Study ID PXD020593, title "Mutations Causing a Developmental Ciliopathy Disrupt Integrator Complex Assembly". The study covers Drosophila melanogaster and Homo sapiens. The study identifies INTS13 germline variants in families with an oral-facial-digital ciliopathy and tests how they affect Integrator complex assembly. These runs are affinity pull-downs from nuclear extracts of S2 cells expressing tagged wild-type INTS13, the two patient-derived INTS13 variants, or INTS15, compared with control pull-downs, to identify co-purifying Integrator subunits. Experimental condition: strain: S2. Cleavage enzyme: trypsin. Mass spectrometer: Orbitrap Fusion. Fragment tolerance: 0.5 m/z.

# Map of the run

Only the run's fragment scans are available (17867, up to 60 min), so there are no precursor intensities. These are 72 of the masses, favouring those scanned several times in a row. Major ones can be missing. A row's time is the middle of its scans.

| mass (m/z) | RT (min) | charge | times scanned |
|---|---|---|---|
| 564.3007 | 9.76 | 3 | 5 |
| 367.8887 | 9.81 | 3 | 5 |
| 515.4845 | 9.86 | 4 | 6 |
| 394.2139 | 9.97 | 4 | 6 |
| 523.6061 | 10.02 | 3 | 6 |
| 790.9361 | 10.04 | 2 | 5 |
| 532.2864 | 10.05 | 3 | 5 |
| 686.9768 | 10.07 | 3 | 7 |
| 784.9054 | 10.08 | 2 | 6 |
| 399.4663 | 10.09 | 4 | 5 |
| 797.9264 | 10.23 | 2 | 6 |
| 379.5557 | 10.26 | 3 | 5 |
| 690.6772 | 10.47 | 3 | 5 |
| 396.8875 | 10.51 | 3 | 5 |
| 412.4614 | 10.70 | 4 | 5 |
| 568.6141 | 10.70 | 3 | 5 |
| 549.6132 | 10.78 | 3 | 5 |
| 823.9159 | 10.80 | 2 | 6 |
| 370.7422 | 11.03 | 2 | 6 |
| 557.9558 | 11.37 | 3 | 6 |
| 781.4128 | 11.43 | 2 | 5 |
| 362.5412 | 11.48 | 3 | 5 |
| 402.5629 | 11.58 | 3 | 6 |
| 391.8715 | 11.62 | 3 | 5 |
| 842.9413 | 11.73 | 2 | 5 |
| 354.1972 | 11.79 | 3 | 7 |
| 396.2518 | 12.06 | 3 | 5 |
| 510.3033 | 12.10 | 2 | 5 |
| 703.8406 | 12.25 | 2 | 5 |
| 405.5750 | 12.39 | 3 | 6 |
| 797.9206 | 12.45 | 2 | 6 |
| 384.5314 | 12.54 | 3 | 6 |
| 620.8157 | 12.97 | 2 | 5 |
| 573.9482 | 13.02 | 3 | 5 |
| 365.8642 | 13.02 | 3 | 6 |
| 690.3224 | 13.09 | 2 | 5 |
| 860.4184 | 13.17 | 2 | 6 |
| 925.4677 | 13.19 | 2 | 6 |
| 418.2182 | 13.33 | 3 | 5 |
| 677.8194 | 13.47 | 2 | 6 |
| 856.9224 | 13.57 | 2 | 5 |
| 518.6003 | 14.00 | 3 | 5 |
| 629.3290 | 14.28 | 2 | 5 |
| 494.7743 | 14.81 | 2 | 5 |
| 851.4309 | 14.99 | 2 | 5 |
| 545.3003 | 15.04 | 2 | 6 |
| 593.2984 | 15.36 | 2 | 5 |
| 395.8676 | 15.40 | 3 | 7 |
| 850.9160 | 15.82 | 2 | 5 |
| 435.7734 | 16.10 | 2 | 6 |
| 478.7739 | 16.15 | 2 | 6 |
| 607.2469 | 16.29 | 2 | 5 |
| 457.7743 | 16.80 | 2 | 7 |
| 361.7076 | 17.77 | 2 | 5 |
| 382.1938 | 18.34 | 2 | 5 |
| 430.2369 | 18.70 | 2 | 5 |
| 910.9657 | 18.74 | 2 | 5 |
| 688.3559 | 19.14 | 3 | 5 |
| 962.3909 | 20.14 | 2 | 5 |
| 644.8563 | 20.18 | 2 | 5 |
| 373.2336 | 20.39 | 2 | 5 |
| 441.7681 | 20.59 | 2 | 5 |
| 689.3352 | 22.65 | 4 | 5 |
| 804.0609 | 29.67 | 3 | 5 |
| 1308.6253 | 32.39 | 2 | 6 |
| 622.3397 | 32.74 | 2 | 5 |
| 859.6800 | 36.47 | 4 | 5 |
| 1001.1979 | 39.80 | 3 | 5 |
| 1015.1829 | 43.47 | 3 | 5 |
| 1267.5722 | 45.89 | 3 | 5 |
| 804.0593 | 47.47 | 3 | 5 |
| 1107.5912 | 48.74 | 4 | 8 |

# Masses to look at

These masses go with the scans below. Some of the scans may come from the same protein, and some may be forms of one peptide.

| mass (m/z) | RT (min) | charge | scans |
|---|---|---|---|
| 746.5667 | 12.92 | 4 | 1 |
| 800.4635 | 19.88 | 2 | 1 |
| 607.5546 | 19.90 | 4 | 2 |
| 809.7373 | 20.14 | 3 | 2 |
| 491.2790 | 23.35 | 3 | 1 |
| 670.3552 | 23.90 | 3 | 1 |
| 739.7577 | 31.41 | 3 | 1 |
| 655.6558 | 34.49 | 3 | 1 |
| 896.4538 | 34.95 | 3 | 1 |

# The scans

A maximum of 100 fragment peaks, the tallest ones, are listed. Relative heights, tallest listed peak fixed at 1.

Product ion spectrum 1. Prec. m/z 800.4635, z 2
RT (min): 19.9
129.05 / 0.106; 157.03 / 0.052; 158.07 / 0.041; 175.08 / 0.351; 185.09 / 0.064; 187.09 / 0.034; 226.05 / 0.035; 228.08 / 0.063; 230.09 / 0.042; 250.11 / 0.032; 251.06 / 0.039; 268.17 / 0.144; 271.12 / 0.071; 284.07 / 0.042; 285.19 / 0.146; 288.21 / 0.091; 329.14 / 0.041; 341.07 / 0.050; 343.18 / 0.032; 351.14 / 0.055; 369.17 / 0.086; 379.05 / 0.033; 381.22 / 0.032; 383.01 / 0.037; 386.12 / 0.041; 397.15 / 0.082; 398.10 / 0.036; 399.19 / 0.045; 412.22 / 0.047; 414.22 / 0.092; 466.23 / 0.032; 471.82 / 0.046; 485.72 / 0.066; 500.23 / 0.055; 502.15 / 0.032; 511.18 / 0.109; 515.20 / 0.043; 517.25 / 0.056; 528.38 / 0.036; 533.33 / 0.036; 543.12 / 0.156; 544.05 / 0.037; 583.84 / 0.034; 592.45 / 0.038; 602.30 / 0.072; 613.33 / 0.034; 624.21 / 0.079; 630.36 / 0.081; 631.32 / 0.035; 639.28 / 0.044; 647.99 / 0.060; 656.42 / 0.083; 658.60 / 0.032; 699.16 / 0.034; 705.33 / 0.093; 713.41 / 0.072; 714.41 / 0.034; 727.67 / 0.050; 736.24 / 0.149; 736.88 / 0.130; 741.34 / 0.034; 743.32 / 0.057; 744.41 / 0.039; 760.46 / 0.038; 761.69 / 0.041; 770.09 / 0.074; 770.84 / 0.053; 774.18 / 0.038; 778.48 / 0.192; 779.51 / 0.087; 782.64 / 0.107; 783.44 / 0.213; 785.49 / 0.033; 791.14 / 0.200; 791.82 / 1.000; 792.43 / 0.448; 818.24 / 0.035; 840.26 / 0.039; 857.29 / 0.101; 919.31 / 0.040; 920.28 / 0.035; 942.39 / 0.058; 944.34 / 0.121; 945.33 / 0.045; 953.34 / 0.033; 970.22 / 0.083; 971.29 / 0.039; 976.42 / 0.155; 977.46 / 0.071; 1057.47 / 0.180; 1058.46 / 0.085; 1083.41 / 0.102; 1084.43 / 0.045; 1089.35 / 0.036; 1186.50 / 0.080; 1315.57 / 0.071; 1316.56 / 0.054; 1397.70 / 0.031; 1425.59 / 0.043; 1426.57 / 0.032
Peak annotations: 792.43: parent-NH3^2; 175.08: y1; 791.14: parent-H2O^2; 1057.47: y9; 543.12: b4; 736.24: y12^2; 285.19: b2; 268.17: b2-NH3; 944.34: y8; 1083.41: b9; 857.29: y7 or b7; 414.22: b3; 288.21: y2; 1058.46: y9 M+1; 970.22: b8; 656.42: b5; 397.15: b3-NH3; 630.36: y5; 1186.50: y10; 271.12: y2-NH3; 1315.57: y11; 517.25: y4; 500.23: y4-NH3; 1316.56: y11 M+1; 157.03: y1-H2O; 399.19: y3-NH3; 945.33: y8 M+1; 1084.43: b9 M+1; 639.28: b5-NH3; 515.20: a4; 1425.59: b12; 386.12: a3; 971.29: b8 M+1; 544.05: b4 M+1; 631.32: y5 M+1; 953.34: b8-NH3; 1426.57: b12 M+1; 1397.70: a12
Hits:
1. KREELSNILTQLR [very strong, 99%]

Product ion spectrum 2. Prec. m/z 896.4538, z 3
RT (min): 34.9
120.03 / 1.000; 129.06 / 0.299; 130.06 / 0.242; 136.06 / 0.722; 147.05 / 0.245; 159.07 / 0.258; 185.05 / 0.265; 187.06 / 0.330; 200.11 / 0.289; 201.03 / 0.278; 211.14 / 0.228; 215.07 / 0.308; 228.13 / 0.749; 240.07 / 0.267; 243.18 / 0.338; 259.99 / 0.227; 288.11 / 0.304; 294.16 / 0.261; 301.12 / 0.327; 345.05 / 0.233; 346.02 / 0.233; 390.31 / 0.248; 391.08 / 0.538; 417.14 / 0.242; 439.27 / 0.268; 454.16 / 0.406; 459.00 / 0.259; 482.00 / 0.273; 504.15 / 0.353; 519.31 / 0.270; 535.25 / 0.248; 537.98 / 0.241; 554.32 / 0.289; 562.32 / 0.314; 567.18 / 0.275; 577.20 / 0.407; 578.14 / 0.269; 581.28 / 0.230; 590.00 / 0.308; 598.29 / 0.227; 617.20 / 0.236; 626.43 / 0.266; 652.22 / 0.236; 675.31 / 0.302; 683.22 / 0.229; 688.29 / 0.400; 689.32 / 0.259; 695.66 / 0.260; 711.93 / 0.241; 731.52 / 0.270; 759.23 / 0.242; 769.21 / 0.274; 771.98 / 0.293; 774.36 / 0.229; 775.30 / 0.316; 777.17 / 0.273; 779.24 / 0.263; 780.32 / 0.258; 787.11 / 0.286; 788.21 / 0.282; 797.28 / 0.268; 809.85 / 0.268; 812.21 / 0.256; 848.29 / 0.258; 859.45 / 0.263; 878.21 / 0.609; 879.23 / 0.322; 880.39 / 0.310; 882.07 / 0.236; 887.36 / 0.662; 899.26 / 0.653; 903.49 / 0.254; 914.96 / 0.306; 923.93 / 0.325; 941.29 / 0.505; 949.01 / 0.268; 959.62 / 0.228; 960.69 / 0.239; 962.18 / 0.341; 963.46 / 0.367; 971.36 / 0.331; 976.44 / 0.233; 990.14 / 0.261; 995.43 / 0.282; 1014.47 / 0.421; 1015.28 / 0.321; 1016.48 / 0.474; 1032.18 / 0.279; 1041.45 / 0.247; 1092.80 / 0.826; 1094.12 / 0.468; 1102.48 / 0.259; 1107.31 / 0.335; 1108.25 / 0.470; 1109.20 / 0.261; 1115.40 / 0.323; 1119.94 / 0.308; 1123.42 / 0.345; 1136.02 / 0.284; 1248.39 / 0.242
Peak annotations: none
Hits: unknown

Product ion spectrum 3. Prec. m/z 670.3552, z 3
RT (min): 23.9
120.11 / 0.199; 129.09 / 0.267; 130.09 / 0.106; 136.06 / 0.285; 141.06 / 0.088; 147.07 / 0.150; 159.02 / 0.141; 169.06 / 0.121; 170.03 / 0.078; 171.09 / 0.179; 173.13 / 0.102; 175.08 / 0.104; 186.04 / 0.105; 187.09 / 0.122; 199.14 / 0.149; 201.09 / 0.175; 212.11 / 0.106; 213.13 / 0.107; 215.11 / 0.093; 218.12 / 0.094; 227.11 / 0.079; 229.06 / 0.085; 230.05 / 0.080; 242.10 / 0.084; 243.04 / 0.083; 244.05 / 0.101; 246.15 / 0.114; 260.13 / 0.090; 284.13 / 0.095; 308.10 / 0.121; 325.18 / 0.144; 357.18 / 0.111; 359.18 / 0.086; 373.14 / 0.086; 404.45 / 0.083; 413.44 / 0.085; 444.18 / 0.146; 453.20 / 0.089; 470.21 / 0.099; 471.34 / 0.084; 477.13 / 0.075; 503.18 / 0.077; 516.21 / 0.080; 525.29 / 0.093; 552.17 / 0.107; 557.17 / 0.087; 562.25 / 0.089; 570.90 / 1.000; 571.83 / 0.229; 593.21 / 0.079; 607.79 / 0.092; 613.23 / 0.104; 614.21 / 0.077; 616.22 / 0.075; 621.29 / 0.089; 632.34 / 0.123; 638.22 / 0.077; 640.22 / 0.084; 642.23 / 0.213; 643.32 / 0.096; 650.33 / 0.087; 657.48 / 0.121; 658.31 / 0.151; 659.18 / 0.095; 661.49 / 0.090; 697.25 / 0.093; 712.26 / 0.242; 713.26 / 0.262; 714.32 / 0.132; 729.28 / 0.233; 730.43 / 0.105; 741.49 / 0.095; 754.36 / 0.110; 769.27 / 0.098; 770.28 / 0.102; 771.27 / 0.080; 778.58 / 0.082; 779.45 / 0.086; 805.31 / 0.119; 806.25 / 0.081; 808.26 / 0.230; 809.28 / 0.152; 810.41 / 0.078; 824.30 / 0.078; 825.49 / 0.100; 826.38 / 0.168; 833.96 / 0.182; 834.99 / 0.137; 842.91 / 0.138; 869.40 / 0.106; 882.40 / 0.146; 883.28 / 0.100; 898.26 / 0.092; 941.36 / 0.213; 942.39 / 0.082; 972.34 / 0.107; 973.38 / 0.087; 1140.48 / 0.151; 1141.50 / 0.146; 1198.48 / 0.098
Peak annotations: 570.90: y11^2; 713.26: y7; 712.26: b6; 729.28: y14^2; 941.36: y9; 642.23: y6; 826.38: y8; 147.07: y1; 882.40: b17^2; 842.91: y16^2; 714.32: y7 M+1; 246.15: y2; 552.17: b5; 470.21: y4; 1198.48: y12; 643.32: y6 M+1; 229.06: y2-NH3; 942.39: y9 M+1
Hits:
1. NPIQVC[+57.0215]VGSLDLAATHSVK [very strong, 99%]

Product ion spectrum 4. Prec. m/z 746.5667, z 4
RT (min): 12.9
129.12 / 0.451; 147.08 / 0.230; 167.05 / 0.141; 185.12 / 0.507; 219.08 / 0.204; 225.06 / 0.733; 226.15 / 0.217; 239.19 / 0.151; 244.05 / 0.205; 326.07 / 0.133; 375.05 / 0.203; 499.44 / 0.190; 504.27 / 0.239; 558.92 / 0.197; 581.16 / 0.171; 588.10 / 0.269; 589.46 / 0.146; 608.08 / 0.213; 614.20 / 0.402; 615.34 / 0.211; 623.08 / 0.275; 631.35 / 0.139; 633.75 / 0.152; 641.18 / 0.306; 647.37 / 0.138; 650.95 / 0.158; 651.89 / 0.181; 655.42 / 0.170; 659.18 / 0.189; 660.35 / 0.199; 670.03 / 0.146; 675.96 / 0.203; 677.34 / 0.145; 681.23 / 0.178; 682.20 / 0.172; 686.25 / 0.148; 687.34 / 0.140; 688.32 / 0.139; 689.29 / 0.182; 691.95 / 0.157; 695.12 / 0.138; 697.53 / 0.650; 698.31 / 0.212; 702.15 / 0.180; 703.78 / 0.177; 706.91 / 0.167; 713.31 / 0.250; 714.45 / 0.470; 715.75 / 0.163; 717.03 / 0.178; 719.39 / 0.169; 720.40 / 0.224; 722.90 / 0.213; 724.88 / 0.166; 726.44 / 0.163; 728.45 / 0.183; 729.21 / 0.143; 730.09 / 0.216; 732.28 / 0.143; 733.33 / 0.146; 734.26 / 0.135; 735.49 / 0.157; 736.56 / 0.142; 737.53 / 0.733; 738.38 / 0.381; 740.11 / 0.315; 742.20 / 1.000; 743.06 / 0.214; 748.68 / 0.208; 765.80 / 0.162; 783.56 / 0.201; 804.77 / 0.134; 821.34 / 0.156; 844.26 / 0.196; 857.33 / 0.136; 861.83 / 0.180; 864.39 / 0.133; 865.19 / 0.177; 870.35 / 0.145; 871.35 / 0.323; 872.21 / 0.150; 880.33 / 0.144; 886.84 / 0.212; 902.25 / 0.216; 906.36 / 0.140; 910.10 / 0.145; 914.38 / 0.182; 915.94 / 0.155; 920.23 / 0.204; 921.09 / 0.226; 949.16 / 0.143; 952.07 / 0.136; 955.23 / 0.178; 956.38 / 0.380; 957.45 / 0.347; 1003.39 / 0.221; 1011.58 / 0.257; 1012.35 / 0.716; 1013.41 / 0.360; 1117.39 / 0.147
Peak annotations: 742.20: parent-H2O^4; 225.06: b2; 129.12: y1-H2O; 871.35: y14^2; 147.08: y1; 921.09: y15^2; 870.35: y7; 326.07: b3
Hits:
1. SHTEGGESGGDEVHEMLHSHSEEYTNK [strong, 90%]

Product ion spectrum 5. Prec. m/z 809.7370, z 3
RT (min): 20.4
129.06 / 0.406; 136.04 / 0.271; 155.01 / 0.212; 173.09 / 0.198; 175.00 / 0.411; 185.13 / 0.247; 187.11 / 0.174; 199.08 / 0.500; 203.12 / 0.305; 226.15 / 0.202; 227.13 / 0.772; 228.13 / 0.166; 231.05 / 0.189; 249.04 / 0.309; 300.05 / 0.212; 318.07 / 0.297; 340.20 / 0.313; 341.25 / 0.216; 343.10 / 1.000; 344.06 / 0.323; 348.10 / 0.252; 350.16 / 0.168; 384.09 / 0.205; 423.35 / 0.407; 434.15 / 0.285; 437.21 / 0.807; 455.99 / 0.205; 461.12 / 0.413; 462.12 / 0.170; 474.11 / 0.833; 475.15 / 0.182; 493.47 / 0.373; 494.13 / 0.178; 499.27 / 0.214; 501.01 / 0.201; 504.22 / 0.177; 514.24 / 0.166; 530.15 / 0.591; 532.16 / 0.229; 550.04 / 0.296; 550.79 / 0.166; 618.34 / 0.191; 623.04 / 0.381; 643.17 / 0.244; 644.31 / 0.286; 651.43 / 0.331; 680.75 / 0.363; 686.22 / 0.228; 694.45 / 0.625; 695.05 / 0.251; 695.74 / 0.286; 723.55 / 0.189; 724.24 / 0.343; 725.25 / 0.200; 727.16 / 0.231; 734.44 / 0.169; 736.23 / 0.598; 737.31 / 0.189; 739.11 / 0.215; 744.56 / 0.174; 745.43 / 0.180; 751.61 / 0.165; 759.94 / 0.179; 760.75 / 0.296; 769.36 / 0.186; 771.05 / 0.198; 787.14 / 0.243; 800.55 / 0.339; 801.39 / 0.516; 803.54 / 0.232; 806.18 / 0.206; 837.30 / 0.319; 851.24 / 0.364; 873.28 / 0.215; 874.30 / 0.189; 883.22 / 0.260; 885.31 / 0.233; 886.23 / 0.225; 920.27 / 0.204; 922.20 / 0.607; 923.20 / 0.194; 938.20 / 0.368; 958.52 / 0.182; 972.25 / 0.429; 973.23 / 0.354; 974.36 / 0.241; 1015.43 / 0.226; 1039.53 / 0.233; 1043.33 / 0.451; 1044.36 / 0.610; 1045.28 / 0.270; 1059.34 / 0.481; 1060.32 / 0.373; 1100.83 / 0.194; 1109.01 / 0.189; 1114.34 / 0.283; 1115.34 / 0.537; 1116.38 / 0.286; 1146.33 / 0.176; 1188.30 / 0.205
Peak annotations: 437.21: y3; 736.23: b7; 175.00: y1; 623.04: y5; 938.20: y8; 680.75: b12^2; 724.24: y6; 837.30: y7; 340.20: b6^2; 550.04: b5 or b10^2; 136.04: Imm-Y; 185.13: a2; 1039.53: y18^2; 532.16: b5-H2O; 873.28: b8; 725.25: y6 M+1; 737.31: b7 M+1; 745.43: b13^2; 350.16: b3
Hits:
1. VLHEAEGHIITC[+57.0215]ETITGEVYR [very strong, 99%]

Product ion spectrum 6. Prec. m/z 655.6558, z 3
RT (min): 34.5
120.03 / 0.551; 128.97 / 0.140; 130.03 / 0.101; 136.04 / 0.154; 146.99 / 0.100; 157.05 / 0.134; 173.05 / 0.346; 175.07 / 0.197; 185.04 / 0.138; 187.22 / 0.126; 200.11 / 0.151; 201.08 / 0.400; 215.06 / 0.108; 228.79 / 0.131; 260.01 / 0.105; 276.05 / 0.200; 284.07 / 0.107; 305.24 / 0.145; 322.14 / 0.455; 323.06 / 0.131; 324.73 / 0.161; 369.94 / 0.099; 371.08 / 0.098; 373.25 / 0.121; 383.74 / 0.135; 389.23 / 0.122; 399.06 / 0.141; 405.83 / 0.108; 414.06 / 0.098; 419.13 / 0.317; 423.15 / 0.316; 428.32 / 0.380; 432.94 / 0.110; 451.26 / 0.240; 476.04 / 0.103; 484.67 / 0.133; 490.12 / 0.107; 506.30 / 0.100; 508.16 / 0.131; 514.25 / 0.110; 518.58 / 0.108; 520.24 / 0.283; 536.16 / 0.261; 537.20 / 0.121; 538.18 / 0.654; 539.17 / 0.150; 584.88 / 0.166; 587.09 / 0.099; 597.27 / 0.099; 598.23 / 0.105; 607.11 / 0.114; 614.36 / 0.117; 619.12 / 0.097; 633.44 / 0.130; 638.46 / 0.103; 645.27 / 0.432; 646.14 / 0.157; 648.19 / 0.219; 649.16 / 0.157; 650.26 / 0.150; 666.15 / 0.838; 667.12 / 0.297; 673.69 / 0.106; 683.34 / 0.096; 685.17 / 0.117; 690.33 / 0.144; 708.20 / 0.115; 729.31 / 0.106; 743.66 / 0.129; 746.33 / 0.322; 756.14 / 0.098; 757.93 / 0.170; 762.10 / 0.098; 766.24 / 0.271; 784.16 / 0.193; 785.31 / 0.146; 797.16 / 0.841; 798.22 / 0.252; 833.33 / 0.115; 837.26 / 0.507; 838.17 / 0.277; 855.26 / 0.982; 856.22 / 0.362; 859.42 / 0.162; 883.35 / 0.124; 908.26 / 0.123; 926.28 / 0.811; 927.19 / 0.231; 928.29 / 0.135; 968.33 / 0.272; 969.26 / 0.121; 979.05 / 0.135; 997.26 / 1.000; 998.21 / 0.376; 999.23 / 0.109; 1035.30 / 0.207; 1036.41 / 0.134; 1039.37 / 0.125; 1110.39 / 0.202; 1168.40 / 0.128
Peak annotations: 997.26: y8; 855.26: b8; 797.16: y6; 666.15: y5; 926.28: y7; 538.18: y4; 120.03: Imm-F; 322.14: y2; 428.32: b8^2; 998.21: y8 M+1; 856.22: b8 M+1; 419.13: b8-H2O^2; 423.15: b4; 667.12: y5 M+1; 968.33: b9; 766.24: b7-H2O; 536.16: b5; 798.22: y6 M+1; 451.26: y3; 927.19: y7 M+1; 648.19: y5-H2O; 1110.39: y9; 175.07: y1; 784.16: b7; 757.93: b14^2; 584.88: b11^2; 539.17: y4 M+1; 484.67: b9^2; 1168.40: b11; 1039.37: b10; 908.26: y7-H2O; 969.26: b9 M+1; 537.20: b5 M+1; 683.34: b6
Hits:
1. AVHDIFTAIAEMQSEFR [very strong, 99%]

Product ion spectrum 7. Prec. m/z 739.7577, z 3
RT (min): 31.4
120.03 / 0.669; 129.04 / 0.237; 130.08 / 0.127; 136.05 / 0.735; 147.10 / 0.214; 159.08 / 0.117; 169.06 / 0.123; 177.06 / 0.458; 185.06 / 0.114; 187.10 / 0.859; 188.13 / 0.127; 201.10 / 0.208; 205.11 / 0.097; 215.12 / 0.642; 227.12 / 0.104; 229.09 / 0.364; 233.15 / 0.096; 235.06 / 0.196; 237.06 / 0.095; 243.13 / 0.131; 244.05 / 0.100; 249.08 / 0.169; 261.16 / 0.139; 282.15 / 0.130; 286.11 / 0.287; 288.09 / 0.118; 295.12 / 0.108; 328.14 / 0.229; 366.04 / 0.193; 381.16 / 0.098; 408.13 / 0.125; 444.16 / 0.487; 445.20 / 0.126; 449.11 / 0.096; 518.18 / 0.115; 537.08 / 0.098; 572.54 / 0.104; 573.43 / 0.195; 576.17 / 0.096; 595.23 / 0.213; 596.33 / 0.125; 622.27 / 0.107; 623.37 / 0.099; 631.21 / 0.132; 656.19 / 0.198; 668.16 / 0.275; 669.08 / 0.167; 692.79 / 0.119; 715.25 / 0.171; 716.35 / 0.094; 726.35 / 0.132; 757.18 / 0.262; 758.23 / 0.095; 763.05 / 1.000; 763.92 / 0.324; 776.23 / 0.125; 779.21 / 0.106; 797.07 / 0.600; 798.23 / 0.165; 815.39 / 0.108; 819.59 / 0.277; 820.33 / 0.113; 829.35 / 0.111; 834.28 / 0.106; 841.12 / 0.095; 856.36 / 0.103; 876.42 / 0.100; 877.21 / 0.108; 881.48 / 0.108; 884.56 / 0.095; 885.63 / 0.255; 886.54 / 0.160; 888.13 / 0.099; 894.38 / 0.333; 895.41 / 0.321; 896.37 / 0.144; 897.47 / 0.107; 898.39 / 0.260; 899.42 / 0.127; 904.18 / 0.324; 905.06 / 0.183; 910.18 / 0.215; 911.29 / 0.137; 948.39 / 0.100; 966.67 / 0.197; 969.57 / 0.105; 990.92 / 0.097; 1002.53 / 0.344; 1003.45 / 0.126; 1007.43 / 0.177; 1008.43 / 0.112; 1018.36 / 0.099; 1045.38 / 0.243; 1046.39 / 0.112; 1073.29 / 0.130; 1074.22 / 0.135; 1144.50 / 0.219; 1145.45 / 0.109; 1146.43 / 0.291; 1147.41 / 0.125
Peak annotations: 763.05: y14^2; 187.10: a2; 136.05: Imm-Y; 215.12: b2; 1002.53: y18^2; 894.38: y8; 286.11: b3; 819.59: y15^2; 1144.50: y10; 595.23: y5; 966.67: y17^2; 1007.43: y9; 288.09: y2; 1008.43: y9 M+1; 1145.45: y10 M+1; 622.27: y11^2; 449.11: b4
Hits:
1. TLAYMLPAIVHIGNQPPIIR [very strong, 99%]

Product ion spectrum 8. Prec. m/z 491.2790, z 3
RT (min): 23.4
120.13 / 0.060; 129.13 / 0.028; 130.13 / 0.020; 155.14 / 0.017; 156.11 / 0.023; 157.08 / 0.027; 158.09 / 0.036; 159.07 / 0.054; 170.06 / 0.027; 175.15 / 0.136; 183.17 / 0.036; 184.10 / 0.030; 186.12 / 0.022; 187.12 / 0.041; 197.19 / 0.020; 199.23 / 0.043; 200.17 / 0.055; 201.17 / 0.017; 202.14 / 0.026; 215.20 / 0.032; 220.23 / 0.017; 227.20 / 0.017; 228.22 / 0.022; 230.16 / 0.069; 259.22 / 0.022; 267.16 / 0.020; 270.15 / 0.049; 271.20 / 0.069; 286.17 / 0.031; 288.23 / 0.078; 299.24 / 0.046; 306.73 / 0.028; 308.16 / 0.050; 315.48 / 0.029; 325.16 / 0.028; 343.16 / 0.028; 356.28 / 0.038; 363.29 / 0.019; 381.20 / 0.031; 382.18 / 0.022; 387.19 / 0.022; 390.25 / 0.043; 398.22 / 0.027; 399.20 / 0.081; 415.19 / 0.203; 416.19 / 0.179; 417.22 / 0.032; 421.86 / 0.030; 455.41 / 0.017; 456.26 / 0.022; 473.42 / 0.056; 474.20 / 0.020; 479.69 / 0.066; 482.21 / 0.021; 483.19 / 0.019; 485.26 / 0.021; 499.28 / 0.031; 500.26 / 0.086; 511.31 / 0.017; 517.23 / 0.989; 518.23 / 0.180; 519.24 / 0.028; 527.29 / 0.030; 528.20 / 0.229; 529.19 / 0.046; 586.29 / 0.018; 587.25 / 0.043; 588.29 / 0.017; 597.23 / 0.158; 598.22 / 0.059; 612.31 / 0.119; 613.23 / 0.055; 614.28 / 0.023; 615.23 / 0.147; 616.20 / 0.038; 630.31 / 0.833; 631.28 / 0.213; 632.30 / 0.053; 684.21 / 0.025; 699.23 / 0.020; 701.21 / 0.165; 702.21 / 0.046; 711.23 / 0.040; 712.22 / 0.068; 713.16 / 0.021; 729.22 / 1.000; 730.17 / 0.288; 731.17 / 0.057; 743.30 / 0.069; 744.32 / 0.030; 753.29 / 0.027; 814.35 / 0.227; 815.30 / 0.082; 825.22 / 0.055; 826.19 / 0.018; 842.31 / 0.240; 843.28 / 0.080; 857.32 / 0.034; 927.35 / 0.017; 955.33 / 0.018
Against scan 1, the neutral mass is about 128.10 Da lighter. Recurring here: that scan's y1, y2, y4 and y5. Moved by the same mass: scan 1's b3 to 286.17 (b2 here), b4 to 415.19 (b3 here), b5 to 528.20 (b4 here), b8 to 842.31 (b7 here).
Peak annotations: 729.22: b6; 517.23: y4; 630.31: y5; 730.17: b6 M+1; 842.31: b7; 528.20: b4; 631.28: y5 M+1; 415.19: b3; 518.23: y4 M+1; 597.23: b5-H2O; 615.23: b5; 175.15: y1; 612.31: y5-H2O; 500.26: y4-NH3 or a4; 399.20: y3-NH3; 843.28: b7 M+1; 288.23: y2; 613.23: y5-H2O M+1; 529.19: b4 M+1; 616.20: b5 M+1; 286.17: b2
Hits:
1. REELSNILTQLR [very strong, 99%]

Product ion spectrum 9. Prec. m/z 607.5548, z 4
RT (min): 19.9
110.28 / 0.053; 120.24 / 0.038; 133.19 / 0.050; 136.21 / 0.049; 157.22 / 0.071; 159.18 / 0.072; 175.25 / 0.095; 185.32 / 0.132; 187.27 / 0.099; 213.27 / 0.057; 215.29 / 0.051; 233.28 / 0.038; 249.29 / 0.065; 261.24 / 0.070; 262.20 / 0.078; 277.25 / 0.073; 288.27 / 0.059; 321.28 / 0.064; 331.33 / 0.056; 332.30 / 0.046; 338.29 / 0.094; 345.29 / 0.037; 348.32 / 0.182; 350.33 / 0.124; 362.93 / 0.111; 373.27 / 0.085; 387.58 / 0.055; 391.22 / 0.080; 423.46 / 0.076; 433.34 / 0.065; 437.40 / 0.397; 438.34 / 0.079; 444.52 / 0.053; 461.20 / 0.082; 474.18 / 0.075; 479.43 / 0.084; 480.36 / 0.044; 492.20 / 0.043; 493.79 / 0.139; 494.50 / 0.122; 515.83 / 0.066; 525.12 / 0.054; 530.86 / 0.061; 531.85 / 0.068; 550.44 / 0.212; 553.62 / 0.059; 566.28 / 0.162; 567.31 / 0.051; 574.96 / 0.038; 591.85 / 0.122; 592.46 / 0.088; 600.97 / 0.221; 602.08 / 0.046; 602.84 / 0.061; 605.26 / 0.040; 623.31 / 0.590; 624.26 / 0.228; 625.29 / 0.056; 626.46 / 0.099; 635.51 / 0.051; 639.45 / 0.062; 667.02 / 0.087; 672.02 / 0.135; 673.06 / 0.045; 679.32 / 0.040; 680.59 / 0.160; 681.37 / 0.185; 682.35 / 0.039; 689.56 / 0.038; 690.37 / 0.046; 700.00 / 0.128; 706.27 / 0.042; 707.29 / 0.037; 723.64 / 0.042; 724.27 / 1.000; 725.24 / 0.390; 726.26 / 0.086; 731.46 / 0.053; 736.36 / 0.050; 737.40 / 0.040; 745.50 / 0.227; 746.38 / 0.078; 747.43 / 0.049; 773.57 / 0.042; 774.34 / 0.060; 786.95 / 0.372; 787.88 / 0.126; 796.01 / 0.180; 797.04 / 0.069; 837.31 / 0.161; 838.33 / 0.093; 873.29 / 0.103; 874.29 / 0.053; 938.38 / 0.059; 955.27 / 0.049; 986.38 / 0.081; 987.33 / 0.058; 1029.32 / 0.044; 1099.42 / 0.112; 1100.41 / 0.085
The same neutral mass as scan 5, in a different charge state. Recurring here: that scan's b7, b8, b13^2, y1, y5, y6, y7 and y8.
Peak annotations: 724.27: y6; 623.31: y5; 437.40: y3 or b8^2; 725.24: y6 M+1; 786.95: b14-H2O^2; 624.26: y5 M+1; 745.50: b13^2; 600.97: b11^2; 550.44: b10^2 or b5; 796.01: b14^2; 566.28: y4; 837.31: y7; 493.79: b9^2; 672.02: b12-H2O^2; 350.33: b3; 591.85: b11-H2O^2; 362.93: y6^2; 873.29: b8; 175.25: y1; 338.29: y2; 838.33: y7 M+1; 479.43: b4; 461.20: b4-H2O; 986.38: b9; 938.38: y8; 987.33: b9 M+1; 213.27: b2; 874.29: b8 M+1; 567.31: y4 M+1; 736.36: b7; 136.21: Imm-Y; 679.32: b6
Hits:
1. VLHEAEGHIITC[+57.0215]ETITGEVYR [very strong, 99%]

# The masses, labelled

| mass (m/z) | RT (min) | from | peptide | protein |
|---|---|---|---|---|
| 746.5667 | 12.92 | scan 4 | SHTEGGESGGDEVHEMLHSHSEEYTNK | Klp3A |
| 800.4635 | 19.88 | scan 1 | KREELSNILTQLR | RpL36 |
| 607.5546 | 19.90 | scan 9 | VLHEAEGHIITC[+57.0215]ETITGEVYR | SmD3 |
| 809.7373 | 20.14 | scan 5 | VLHEAEGHIITC[+57.0215]ETITGEVYR | SmD3 |
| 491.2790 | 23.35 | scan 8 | REELSNILTQLR | RpL36 |
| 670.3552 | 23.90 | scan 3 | NPIQVC[+57.0215]VGSLDLAATHSVK | RNA helicase (Q7K4L8) |
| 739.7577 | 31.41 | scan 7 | TLAYMLPAIVHIGNQPPIIR | mahe |
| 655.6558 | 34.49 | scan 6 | AVHDIFTAIAEMQSEFR | Klp3A |
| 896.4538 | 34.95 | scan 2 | unassigned | - |

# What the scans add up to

- Scans 1 and 8: 2 peptides of Large ribosomal subunit protein eL36 (RpL36, P49630). These scans cover residues 96-108 of its 115 residues.
- Scans 4 and 6: 2 peptides of EG:BACR25B3.9 protein (Klp3A, Q9XZ29). These scans cover residues 116-132 and 513-539 of its 1212 residues.